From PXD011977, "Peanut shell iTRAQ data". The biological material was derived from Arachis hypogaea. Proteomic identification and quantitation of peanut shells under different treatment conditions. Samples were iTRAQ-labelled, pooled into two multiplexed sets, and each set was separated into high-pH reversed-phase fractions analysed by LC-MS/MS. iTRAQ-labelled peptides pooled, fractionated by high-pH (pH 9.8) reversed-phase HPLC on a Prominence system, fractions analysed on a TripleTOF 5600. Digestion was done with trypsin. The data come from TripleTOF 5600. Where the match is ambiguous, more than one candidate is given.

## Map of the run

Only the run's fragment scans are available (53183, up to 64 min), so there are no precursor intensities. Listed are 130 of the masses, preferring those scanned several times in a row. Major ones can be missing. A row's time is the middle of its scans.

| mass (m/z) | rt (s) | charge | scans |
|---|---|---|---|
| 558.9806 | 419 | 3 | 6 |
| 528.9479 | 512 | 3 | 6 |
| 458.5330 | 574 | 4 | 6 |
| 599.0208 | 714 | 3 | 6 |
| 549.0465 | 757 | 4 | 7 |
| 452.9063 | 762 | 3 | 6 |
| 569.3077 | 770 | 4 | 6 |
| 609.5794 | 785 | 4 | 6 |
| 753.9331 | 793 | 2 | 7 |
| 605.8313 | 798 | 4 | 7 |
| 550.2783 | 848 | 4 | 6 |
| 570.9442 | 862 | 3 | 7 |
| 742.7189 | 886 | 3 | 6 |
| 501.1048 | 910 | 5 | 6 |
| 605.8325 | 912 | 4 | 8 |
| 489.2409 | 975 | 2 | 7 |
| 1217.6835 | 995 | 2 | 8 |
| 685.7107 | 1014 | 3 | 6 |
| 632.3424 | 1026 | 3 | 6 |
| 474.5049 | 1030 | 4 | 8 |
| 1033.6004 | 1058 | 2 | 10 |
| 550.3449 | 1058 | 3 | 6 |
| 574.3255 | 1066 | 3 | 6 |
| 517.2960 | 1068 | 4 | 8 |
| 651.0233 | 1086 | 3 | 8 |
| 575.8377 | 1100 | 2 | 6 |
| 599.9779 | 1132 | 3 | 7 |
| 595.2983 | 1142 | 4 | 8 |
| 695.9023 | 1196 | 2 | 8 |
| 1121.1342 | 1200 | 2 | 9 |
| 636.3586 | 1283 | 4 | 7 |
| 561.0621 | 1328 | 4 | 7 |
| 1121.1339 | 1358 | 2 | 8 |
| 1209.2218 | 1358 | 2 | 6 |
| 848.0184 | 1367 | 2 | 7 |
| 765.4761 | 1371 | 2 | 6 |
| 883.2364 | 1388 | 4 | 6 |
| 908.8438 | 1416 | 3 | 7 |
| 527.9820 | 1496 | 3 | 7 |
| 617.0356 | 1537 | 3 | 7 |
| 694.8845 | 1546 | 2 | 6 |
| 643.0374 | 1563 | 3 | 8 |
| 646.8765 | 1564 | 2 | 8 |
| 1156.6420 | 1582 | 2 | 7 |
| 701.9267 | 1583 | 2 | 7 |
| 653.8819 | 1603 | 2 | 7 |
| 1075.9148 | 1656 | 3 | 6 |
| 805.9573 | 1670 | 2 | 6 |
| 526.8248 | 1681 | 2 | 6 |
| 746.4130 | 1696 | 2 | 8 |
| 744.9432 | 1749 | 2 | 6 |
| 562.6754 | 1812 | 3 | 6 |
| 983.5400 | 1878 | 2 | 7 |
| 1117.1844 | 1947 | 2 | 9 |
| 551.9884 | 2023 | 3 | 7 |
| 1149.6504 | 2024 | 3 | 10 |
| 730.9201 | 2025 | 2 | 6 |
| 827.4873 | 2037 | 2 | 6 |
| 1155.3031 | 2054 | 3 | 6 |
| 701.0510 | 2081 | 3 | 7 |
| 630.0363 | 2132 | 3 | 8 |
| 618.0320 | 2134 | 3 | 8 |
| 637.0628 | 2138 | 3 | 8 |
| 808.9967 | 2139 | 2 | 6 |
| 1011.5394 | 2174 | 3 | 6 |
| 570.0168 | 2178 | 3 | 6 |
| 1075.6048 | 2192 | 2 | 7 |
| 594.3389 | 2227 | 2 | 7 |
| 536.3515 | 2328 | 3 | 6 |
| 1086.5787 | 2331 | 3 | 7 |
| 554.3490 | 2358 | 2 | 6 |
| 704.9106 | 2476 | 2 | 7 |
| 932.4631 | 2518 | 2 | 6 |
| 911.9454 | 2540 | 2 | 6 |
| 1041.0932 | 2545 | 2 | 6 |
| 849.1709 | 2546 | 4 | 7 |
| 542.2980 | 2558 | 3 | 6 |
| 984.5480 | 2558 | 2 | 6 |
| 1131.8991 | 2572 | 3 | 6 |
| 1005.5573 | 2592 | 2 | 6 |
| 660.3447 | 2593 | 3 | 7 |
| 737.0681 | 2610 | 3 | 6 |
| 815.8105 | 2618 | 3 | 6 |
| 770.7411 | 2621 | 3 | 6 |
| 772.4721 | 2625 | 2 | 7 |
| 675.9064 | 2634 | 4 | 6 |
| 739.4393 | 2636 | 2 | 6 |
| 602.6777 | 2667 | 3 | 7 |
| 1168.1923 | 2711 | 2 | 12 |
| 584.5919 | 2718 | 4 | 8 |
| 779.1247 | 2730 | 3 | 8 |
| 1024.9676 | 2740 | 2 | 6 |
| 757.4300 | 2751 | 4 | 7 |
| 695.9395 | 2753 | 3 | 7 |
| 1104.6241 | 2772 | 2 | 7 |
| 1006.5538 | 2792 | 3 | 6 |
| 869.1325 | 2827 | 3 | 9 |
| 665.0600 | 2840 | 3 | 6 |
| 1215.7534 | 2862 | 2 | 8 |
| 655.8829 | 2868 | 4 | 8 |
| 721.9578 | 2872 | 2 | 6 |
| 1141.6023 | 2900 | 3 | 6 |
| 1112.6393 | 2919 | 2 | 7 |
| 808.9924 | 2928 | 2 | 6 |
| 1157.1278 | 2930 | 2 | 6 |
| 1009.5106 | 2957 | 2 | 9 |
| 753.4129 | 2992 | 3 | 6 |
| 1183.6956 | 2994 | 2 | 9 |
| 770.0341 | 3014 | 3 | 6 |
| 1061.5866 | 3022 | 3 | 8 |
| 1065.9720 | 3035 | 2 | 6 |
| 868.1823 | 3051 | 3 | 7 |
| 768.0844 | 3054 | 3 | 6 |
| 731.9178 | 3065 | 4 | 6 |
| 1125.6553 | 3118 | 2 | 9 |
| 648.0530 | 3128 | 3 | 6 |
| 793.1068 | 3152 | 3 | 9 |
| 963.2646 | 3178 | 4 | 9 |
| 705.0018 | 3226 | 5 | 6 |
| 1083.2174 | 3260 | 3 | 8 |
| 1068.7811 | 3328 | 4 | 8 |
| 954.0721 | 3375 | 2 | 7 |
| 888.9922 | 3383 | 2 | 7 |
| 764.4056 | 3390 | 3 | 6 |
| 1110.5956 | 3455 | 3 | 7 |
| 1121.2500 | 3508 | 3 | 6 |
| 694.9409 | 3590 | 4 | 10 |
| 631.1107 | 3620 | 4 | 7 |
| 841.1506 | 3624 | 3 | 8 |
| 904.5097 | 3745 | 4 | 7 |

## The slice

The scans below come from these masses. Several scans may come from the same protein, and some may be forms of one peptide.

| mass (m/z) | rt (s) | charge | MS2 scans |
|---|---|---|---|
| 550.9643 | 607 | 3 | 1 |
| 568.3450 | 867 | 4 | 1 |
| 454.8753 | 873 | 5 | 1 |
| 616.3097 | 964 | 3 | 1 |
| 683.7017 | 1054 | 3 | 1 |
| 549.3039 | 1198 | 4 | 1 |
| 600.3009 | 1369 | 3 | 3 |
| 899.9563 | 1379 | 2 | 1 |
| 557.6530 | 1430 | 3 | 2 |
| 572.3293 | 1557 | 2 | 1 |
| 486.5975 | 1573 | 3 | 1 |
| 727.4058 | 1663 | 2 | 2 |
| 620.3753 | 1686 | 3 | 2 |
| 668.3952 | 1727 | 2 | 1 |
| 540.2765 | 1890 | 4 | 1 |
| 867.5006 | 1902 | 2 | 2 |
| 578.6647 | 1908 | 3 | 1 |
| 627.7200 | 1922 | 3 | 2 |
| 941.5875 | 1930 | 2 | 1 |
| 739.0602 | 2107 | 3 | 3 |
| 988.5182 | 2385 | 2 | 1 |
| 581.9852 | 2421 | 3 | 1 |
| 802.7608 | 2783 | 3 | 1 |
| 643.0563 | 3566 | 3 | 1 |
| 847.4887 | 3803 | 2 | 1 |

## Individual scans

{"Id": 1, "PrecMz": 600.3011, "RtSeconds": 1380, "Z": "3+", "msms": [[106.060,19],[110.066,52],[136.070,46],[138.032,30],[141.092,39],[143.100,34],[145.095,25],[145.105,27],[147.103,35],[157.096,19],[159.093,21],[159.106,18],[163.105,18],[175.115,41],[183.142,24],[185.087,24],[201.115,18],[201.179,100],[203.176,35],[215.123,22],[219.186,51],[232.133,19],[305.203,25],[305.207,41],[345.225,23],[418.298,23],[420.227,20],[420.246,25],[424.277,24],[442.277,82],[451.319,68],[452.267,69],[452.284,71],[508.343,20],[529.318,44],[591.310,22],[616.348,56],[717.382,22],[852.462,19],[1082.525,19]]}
Interpreted peaks: y3 = 345.225 | y4 = 442.277 | y5 = 529.318 | y6 = 616.348 | y7 = 717.382 | b1 = 452.284
Match: [iTRAQ8plex]-FLGDDDDTSSPIGR
Conf.: 0.90

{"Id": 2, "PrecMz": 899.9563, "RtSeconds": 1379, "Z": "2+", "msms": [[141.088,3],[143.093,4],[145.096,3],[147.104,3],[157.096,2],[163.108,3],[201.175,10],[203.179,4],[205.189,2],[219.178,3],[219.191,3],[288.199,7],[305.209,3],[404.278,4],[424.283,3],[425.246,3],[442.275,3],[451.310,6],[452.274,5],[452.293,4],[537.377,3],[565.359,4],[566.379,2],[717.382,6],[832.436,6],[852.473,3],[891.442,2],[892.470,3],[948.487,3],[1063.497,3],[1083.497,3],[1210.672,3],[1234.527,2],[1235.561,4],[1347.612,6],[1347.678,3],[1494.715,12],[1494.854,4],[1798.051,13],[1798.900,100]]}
Same neutral mass as scan 1, at another charge and at about the same time. Recurring here: that scan's b1, y4 and y7.
Interpreted peaks: y4 = 442.275 | y7 = 717.382 | y12 = 1234.527 | y13 = 1347.612 | b1 = 452.274 | b2 = 565.359 | y4-NH3 = 425.246 | a1 = 424.283 | a2 = 537.377 | p-NH3++ = 891.442 | tag ion = 305.209
Match: [iTRAQ8plex]-FLGDDDDTSSPIGR
Conf.: 0.90

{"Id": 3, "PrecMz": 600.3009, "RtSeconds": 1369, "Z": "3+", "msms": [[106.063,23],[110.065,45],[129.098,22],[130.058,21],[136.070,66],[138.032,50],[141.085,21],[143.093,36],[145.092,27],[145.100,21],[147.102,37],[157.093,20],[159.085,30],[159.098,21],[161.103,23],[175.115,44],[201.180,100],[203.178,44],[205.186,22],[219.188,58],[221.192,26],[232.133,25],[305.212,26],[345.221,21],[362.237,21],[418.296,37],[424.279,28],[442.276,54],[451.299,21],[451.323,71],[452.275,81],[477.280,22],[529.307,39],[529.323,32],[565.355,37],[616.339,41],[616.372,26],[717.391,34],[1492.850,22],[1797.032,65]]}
Same precursor as scan 1 and at about the same time. Shared peaks include that scan's b1, y3, y4, y5, y6 and y7.
Interpreted peaks: y3 = 345.221 | y4 = 442.276 | y5 = 529.307 | y6 = 616.339 | y7 = 717.391 | b1 = 452.275 | b2 = 565.355 | a1 = 424.279 | tag ion = 305.212
Match: [iTRAQ8plex]-FLGDDDDTSSPIGR
Conf.: 0.99

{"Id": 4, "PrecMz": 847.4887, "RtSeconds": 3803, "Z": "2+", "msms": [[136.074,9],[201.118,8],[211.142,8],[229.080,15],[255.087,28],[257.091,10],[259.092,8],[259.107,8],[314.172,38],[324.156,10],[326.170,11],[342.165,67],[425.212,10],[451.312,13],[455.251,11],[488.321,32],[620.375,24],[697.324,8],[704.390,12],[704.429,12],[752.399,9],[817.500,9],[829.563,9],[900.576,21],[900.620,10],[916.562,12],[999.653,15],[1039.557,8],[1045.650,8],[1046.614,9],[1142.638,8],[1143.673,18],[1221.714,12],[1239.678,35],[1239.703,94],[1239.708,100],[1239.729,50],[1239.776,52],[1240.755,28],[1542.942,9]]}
Interpreted peaks: y4 = 488.321 | y6 = 704.390 | y8 = 916.562 | y10 = 1142.638 | y11 = 1239.703 | b2 = 229.080 | b3 = 342.165 | b4 = 455.251 | b3-H2O = 324.156 | a3 = 314.172 | int PEV = 326.170
Match: [Acetyl]-ADLLPPEVITDILSR
Conf.: 0.99

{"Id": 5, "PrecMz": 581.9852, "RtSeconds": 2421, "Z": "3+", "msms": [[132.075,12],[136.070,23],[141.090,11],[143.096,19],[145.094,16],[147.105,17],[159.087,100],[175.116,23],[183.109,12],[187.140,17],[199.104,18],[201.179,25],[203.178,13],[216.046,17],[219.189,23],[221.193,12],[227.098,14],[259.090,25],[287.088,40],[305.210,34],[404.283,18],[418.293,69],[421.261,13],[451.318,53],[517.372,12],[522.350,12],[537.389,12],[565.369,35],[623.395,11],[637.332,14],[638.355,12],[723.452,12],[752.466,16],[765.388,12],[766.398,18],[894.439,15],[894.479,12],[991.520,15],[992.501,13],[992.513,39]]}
Interpreted peaks: y1 = 175.116 | y3 = 421.261 | y5 = 637.332 | y6 = 765.388 | y7 = 894.439 | b1 = 418.293 | b2 = 565.369 | a3 = 723.452 | y6 M+1 = 766.398
Match: [iTRAQ8plex]-LFWPEQSEFVR with an M+2 precursor
Conf.: 0.99

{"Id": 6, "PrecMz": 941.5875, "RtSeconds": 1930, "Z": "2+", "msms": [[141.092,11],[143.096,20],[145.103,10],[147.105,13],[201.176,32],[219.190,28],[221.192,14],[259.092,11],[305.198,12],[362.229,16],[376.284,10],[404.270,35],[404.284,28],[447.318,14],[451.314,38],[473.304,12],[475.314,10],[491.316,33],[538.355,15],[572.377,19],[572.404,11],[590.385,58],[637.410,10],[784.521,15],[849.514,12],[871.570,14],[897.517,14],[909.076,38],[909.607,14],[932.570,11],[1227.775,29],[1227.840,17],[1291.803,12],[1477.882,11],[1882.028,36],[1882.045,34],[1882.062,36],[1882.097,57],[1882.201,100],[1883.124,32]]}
Interpreted peaks: y1 = 451.314 | y5 = 897.517 | y11 = 1477.882 | b1 = 404.284 | b2 = 491.316 | b3 = 590.385 | b6 = 871.570 | y9-CH4SO = 1227.775 | b2-H2O = 473.304 | b3-H2O = 572.377 | a1 = 376.284 | p-CH4SO++ = 909.076 | p-NH3++ = 932.570
Match: [iTRAQ8plex]-VSVPALLIM[Oxidation]GEK[iTRAQ8plex] with an M+1 precursor
Conf.: 0.99

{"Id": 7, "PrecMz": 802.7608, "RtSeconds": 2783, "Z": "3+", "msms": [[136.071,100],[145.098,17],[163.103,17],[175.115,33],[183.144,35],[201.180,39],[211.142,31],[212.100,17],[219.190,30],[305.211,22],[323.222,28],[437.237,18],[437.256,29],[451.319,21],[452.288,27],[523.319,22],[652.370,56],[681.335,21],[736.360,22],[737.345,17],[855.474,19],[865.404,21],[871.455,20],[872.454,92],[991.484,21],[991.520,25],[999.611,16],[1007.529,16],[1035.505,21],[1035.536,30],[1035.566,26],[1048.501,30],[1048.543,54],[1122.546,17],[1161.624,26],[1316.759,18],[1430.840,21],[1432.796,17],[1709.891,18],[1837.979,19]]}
Interpreted peaks: y3 = 437.256 | y5 = 681.335 | y8 = 991.484 | y9 = 1048.501 | b1 = 452.288 | b2 = 523.319 | b3 = 652.370 | b5 = 872.454 | b6 = 1035.505
Match: [iTRAQ8plex]-FAEYGYPIIGPNVEDYVR
Conf.: 0.90

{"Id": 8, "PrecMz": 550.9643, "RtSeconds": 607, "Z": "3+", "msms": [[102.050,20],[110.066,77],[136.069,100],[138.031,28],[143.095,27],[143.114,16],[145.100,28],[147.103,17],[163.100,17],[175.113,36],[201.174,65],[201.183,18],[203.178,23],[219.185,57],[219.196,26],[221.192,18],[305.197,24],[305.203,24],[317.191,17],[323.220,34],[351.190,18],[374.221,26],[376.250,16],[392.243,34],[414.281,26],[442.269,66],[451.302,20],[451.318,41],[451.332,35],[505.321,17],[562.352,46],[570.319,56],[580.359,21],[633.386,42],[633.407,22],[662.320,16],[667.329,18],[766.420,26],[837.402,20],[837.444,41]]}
Interpreted peaks: y6 = 667.329 | b1 = 442.269 | b2 = 570.319 | b3++ = 351.190 | a1 = 414.281
Match: [iTRAQ8plex]-HQMIAVANSGYR
Conf.: 0.90

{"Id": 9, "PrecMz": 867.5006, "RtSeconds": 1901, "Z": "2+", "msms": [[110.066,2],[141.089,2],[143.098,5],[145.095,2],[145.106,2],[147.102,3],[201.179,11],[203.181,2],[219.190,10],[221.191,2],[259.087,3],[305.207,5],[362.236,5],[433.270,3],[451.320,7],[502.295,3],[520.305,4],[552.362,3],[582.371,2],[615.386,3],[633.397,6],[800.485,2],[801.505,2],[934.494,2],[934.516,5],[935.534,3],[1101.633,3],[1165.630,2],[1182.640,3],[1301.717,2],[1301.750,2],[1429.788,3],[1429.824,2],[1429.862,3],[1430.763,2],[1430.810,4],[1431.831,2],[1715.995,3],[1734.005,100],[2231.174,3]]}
Interpreted peaks: y1 = 451.320 | y2 = 552.362 | y4 = 800.485 | y8 = 1301.717 | b1 = 362.236 | b2 = 433.270 | b3 = 520.305 | b4 = 633.397 | b6 = 934.494 | b3-H2O = 502.295 | b4-H2O = 615.386
Match: [iTRAQ8plex]-GASIWDTFTK[iTRAQ8plex]
Conf.: 0.99

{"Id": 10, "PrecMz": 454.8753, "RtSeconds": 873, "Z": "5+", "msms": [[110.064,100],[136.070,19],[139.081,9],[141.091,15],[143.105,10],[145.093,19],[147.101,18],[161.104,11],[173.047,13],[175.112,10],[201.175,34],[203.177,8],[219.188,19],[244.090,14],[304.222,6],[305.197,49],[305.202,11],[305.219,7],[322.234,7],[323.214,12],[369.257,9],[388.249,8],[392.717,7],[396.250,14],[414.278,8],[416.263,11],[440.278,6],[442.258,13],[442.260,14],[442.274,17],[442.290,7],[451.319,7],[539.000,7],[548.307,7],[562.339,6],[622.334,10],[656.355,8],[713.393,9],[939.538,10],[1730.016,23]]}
Interpreted peaks: y4++ = 396.250 | y12+++ = 539.000 | y13 = 1730.016 | b1 = 442.274 | b3 = 656.355 | b4 = 713.393 | b5++ = 392.717 | a1 = 414.278
Match: [iTRAQ8plex]-HVDGALLALREPSK[iTRAQ8plex]R
Conf.: 0.90

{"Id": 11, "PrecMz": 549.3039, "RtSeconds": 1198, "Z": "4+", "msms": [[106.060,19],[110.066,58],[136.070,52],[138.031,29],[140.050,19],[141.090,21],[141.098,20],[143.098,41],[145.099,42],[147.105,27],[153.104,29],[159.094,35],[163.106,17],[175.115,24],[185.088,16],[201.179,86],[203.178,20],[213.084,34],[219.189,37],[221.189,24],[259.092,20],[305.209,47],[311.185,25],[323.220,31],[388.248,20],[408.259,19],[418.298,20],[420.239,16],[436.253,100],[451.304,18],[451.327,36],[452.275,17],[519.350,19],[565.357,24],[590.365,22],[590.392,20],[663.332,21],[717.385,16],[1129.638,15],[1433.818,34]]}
Interpreted peaks: y1 = 451.327 | y3 = 565.357 | y11++ = 717.385 | b1 = 436.253 | a1 = 408.259 | W immonium = 159.094
Match: [iTRAQ8plex]-MIPDPGRWPSSTGGK[iTRAQ8plex]
Conf.: 0.90

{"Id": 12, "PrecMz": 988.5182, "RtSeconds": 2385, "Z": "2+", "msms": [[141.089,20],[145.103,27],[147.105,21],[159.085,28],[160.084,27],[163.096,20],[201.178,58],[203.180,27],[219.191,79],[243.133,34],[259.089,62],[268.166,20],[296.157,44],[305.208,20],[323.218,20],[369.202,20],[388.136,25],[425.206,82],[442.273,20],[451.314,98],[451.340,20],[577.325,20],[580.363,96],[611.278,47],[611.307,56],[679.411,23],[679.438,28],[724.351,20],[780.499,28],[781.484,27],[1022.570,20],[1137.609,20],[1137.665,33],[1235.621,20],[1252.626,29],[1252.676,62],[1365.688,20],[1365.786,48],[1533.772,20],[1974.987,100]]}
Interpreted peaks: nothing assigned
Match: none found

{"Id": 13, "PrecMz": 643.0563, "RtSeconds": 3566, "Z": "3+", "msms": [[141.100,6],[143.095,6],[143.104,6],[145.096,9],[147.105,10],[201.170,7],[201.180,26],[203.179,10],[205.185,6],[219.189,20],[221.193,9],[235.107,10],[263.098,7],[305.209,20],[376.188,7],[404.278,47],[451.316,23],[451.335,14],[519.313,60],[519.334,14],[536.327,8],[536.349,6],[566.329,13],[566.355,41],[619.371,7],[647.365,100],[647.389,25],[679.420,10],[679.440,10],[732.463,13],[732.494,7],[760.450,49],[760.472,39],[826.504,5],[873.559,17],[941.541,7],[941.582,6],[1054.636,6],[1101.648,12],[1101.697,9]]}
Interpreted peaks: y1 = 451.316 | y2 = 566.355 | y3 = 679.420 | y4 = 826.504 | y5 = 941.541 | b1 = 404.278 | b2 = 519.313 | b3 = 647.365 | b4 = 760.450 | b7 = 1101.648 | a3 = 619.371 | int IDF = 376.188
Match: [iTRAQ8plex]-VN[Deamidated]QLIIDFLDK[iTRAQ8plex]
Conf.: 0.98

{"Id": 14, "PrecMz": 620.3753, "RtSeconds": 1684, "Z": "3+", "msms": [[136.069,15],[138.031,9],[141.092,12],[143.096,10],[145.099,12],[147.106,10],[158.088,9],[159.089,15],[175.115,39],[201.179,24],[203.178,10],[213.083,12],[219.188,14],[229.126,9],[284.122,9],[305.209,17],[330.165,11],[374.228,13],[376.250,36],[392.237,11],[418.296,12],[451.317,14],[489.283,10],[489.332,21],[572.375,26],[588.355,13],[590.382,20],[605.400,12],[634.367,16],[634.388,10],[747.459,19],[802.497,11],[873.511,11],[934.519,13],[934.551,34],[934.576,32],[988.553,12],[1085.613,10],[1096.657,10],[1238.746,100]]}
Interpreted peaks: y1 = 451.317 | b1 = 418.296 | b3 = 634.367 | b4 = 747.459 | b6-H2O = 873.511
Match: [iTRAQ8plex]-ISEIGSTIVM[Oxidation]GK[iTRAQ8plex]
Conf.: 0.60

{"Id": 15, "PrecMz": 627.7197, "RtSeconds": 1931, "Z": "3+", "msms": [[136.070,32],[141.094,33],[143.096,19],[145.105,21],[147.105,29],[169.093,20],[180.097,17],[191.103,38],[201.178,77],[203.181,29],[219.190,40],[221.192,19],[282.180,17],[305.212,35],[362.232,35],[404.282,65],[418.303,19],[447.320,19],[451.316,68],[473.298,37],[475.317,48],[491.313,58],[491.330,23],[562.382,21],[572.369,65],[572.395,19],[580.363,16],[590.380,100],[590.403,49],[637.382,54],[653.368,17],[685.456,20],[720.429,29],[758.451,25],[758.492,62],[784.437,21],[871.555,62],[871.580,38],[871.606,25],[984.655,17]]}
Interpreted peaks: y1 = 451.316 | y2 = 580.363 | y3 = 637.382 | b1 = 404.282 | b2 = 491.313 | b3 = 590.380 | b6 = 871.555 | b2-H2O = 473.298 | b3-H2O = 572.369 | a3 = 562.382 | int PAL = 282.180 | tag ion = 305.212
Match: [iTRAQ8plex]-VSVPALLIM[Oxidation]GEK[iTRAQ8plex]
Conf.: 0.99

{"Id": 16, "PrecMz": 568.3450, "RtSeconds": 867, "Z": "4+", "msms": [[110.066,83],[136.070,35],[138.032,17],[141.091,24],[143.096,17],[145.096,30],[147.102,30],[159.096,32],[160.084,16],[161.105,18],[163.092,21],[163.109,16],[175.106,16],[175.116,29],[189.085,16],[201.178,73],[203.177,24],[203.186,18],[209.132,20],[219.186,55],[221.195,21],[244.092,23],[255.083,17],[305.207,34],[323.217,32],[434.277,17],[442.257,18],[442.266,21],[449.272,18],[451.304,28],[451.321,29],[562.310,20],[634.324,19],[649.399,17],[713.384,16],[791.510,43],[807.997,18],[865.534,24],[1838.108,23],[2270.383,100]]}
Interpreted peaks: y1 = 175.116 | y4 = 791.510 | y12++ = 807.997 | b1 = 442.266 | b4 = 713.384
Match: [iTRAQ8plex]-HVDGALLALREPSK[iTRAQ8plex]R
Conf.: 0.90

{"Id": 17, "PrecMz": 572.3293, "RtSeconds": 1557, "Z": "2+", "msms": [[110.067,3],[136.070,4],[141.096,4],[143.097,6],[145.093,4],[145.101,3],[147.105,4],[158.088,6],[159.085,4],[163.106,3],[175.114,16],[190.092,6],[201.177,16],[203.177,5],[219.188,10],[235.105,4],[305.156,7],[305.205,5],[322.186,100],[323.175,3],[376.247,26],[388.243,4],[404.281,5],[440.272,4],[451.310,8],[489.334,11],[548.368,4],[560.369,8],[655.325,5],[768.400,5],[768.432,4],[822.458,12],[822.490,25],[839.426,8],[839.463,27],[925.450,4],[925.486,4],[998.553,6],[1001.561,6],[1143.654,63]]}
Interpreted peaks: y2 = 322.186 | y5 = 655.325 | y6 = 768.400 | b1 = 376.247 | b2 = 489.334 | b3 = 560.369 | b5 = 822.458 | y2-NH3 = 305.156
Match: [iTRAQ8plex]-AIAFDFR
Conf.: 0.95

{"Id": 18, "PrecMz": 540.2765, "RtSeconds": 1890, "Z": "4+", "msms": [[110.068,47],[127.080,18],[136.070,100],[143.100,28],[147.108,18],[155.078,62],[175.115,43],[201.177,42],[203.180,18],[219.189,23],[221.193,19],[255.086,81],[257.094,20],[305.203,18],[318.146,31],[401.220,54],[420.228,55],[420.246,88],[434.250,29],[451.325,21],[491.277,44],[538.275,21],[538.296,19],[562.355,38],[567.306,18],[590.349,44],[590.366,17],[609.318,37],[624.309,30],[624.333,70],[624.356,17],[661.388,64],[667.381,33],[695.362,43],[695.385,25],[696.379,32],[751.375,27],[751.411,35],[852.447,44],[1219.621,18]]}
Interpreted peaks: y3 = 401.220 | y4 = 538.275 | y5 = 609.318 | y7 = 751.375 | y8 = 852.447 | b1 = 420.246 | b2 = 567.306 | b3 = 624.333 | b4 = 695.362 | int PGY = 318.146
Match: [iTRAQ8plex]-DFGAFPGYFTAAAHPER
Conf.: 0.99

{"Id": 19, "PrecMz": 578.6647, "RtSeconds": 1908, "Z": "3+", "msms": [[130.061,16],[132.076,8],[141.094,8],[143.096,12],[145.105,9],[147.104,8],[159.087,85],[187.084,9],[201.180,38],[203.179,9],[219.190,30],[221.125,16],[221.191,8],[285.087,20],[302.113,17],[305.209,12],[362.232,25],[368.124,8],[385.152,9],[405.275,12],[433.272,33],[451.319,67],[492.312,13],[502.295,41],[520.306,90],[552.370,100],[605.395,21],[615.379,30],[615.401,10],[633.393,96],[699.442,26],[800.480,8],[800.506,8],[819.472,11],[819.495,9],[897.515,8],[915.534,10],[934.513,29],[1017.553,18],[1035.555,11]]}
The same neutral mass as scan 9, in a different charge state and at about the same time. Recurring here: that scan's b1, b2, b3, b4, b6, y1, y2 and y4.
Interpreted peaks: y1 = 451.319 | y2 = 552.370 | y3 = 699.442 | y4 = 800.480 | b1 = 362.232 | b2 = 433.272 | b3 = 520.306 | b4 = 633.393 | b5 = 819.472 | b6 = 934.513 | b7 = 1035.555 | y5-H2O = 897.515 | b3-H2O = 502.295 | b4-H2O = 615.379 | b7-H2O = 1017.553 | a2 = 405.275 | a3 = 492.312 | a4 = 605.395 | int WD = 302.113
Match: [iTRAQ8plex]-GASIWDTFTK[iTRAQ8plex]
Conf.: 0.99

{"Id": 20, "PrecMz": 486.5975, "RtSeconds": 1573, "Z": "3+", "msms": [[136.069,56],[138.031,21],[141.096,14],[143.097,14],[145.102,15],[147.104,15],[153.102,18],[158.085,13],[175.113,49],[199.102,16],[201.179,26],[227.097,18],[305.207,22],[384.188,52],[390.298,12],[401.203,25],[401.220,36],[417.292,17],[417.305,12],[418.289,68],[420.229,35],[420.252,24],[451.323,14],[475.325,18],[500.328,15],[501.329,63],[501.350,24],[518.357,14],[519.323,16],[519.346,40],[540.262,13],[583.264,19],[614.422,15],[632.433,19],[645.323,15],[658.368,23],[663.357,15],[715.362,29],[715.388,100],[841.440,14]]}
Interpreted peaks: y4 = 583.264 | b4 = 663.357
Match: [iTRAQ8plex]-DVSGLVNMYR
Conf.: 0.60

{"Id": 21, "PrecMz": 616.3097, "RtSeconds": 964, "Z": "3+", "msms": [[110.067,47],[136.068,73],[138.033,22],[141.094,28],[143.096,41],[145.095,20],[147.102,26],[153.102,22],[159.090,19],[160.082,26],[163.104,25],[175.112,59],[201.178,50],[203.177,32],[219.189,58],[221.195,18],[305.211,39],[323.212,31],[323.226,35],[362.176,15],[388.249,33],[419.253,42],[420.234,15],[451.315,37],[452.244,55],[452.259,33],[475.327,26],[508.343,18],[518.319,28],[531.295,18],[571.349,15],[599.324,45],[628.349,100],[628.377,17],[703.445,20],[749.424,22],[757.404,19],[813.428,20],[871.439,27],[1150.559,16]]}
Interpreted peaks: y4 = 531.295 | y5 = 628.349 | y7 = 871.439 | b2 = 599.324 | b4 = 813.428 | b4-CH4SO = 749.424 | int FVD = 362.176
Match: [iTRAQ8plex]-M[Oxidation]FVDYNEPQVER
Conf.: 0.99

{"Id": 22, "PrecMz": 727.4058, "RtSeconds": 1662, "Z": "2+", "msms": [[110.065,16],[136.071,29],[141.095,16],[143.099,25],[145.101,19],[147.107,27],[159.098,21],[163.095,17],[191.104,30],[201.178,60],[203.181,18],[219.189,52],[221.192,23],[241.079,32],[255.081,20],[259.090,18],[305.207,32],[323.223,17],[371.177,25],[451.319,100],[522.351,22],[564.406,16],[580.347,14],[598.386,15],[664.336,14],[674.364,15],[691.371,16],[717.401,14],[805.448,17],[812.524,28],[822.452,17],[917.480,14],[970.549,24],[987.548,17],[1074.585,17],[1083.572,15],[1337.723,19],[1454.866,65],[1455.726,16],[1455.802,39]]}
Interpreted peaks: y1 = 451.319
Match: [iTRAQ8plex]-VEANNNGK[iTRAQ8plex]
Conf.: 0.60

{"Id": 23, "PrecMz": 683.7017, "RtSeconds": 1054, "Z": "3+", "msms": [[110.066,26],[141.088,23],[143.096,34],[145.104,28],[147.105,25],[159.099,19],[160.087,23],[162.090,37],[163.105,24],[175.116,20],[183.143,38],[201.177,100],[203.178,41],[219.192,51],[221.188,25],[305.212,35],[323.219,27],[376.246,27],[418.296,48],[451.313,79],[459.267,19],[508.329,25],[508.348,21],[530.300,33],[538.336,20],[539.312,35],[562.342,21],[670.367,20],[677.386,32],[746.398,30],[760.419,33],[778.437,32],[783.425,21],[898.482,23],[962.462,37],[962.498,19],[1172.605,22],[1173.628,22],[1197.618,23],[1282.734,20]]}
Interpreted peaks: y1 = 175.116 | y4 = 459.267 | y5 = 530.300 | y9 = 962.462 | y11 = 1172.605 | b1 = 418.296 | b3 = 562.342 | b4 = 677.386 | b5 = 778.437 | b5-H2O = 760.419 | tag ion = 305.212
Match: [iTRAQ8plex]-ISGDTVPLSESEAGVQR
Conf.: 0.99

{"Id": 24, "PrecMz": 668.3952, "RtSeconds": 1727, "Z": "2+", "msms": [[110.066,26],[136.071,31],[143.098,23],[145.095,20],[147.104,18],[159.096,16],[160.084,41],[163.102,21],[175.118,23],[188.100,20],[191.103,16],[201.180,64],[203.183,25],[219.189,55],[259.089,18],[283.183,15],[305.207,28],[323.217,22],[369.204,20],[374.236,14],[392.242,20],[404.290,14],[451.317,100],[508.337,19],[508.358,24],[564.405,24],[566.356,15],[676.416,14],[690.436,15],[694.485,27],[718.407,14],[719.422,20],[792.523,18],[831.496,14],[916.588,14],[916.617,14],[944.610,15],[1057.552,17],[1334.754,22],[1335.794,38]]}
Interpreted peaks: nothing assigned
Match: not identified

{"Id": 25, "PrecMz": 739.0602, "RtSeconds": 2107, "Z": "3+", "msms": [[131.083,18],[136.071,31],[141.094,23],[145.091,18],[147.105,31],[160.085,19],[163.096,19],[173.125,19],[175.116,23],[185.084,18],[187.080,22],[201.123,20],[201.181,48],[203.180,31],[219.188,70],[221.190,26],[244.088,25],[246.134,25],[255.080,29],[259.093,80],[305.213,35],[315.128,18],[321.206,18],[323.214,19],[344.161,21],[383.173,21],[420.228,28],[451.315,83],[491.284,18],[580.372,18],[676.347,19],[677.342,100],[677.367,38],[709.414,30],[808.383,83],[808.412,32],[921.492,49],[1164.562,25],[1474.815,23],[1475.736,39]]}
Interpreted peaks: y1 = 451.315 | y2 = 580.372 | y3 = 709.414 | b2 = 491.284 | b4 = 677.342 | b5 = 808.383 | b8 = 1164.562 | tag ion = 305.213
Match: [iTRAQ8plex]-DAADMLNEAASLEEK[iTRAQ8plex]
Conf.: 0.90

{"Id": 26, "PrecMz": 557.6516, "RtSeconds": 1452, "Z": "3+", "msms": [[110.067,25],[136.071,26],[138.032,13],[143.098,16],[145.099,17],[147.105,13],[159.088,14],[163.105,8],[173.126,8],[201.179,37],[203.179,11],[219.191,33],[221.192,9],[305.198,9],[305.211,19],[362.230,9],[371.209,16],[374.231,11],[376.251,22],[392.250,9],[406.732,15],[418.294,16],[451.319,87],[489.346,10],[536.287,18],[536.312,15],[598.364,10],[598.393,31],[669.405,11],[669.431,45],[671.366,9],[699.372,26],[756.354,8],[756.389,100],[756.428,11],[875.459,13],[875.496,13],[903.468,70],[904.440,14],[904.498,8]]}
Interpreted peaks: y1 = 451.319 | y2 = 598.393 | y3 = 669.431 | b1 = 392.250 | b3 = 536.312 | b4 = 699.372 | b5 = 756.389 | b6 = 903.468
Match: [iTRAQ8plex]-SSGYGFVAFK[iTRAQ8plex]
Conf.: 0.99

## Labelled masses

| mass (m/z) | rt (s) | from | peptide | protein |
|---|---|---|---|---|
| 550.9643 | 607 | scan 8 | [iTRAQ8plex]-HQMIAVANSGYR | AB hydrolase-1 domain-containing protein (A0A445A5E1) |
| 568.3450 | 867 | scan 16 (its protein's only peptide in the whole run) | [iTRAQ8plex]-HVDGALLALREPSK[iTRAQ8plex]R | RRM domain-containing protein (A0A445DYM4) (rests on one peptide) |
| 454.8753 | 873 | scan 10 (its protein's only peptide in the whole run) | [iTRAQ8plex]-HVDGALLALREPSK[iTRAQ8plex]R | RRM domain-containing protein (A0A445DYM4) (rests on one peptide) |
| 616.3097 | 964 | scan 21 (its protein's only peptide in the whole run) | [iTRAQ8plex]-M[Oxidation]FVDYNEPQVER | Aconitate hydratase (A0A444WUR2) (rests on one peptide) |
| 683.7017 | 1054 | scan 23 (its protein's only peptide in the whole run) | [iTRAQ8plex]-ISGDTVPLSESEAGVQR | C2 domain-containing protein (A0A445E1M6) (rests on one peptide) |
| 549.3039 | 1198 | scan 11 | [iTRAQ8plex]-MIPDPGRWPSSTGGK[iTRAQ8plex] | Alpha-galactosidase (A0A445DN10) |
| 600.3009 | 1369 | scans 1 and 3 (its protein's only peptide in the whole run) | [iTRAQ8plex]-FLGDDDDTSSPIGR | TauD/TfdA-like domain-containing protein (A0A444Y8Y6) (rests on one peptide) |
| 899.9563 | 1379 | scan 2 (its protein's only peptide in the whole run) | [iTRAQ8plex]-FLGDDDDTSSPIGR | TauD/TfdA-like domain-containing protein (A0A444Y8Y6) (rests on one peptide) |
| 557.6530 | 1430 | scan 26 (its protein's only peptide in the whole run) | [iTRAQ8plex]-SSGYGFVAFK[iTRAQ8plex] | RRM domain-containing protein (A0A445BTI0) (rests on one peptide) |
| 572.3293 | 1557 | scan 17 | [iTRAQ8plex]-AIAFDFR | AB hydrolase-1 domain-containing protein (A0A445A5E1) |
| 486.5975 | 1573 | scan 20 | [iTRAQ8plex]-DVSGLVNMYR (uncertain) | Alpha-galactosidase (A0A445DN10), if the peptide is right |
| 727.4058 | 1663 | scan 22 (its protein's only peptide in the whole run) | [iTRAQ8plex]-VEANNNGK[iTRAQ8plex] (uncertain) | Uncharacterized protein (A0A445EN50), if the peptide is right (rests on one peptide) |
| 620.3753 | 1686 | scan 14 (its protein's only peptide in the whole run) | [iTRAQ8plex]-ISEIGSTIVM[Oxidation]GK[iTRAQ8plex] (uncertain) | Myb-like domain-containing protein (A0A445ATJ4), if the peptide is right (rests on one peptide) |
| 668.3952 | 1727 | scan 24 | unknown | - |
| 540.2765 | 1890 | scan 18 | [iTRAQ8plex]-DFGAFPGYFTAAAHPER | AB hydrolase-1 domain-containing protein (A0A445A5E1) |
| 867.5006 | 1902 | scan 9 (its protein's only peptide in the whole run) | [iTRAQ8plex]-GASIWDTFTK[iTRAQ8plex] | Beta-glucosidase (A0A445CFB0) (rests on one peptide) |
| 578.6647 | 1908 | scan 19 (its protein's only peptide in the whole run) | [iTRAQ8plex]-GASIWDTFTK[iTRAQ8plex] | Beta-glucosidase (A0A445CFB0) (rests on one peptide) |
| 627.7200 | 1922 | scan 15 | [iTRAQ8plex]-VSVPALLIM[Oxidation]GEK[iTRAQ8plex] | AB hydrolase-1 domain-containing protein (A0A445A5E1) |
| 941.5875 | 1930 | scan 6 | [iTRAQ8plex]-VSVPALLIM[Oxidation]GEK[iTRAQ8plex] with an M+1 precursor | AB hydrolase-1 domain-containing protein (A0A445A5E1) |
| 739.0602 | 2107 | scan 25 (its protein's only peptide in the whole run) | [iTRAQ8plex]-DAADMLNEAASLEEK[iTRAQ8plex] | non-specific serine/threonine protein kinase (A0A445BRR0) (rests on one peptide) |
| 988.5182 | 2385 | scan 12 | unknown | - |
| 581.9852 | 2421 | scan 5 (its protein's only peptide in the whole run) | [iTRAQ8plex]-LFWPEQSEFVR with an M+2 precursor | DYW domain-containing protein (A0A445CTG7) (rests on one peptide) |
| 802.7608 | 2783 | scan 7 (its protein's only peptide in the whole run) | [iTRAQ8plex]-FAEYGYPIIGPNVEDYVR | UspA domain-containing protein (A0A445E8H8) (rests on one peptide) |
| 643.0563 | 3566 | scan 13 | [iTRAQ8plex]-VN[Deamidated]QLIIDFLDK[iTRAQ8plex] | AB hydrolase-1 domain-containing protein (A0A445A5E1) |
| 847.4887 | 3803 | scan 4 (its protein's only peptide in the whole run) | [Acetyl]-ADLLPPEVITDILSR | F-box domain-containing protein (A0A445EKY0) (rests on one peptide) |

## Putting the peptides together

- Scans 6, 8, 13, 15, 17 and 18: 5 peptides of AB hydrolase-1 domain-containing protein (Ahy_B03g066876, A0A445A5E1). These scans cover residues 55-61, 244-255, 300-310, 651-662 and 710-726 of its 921 residues.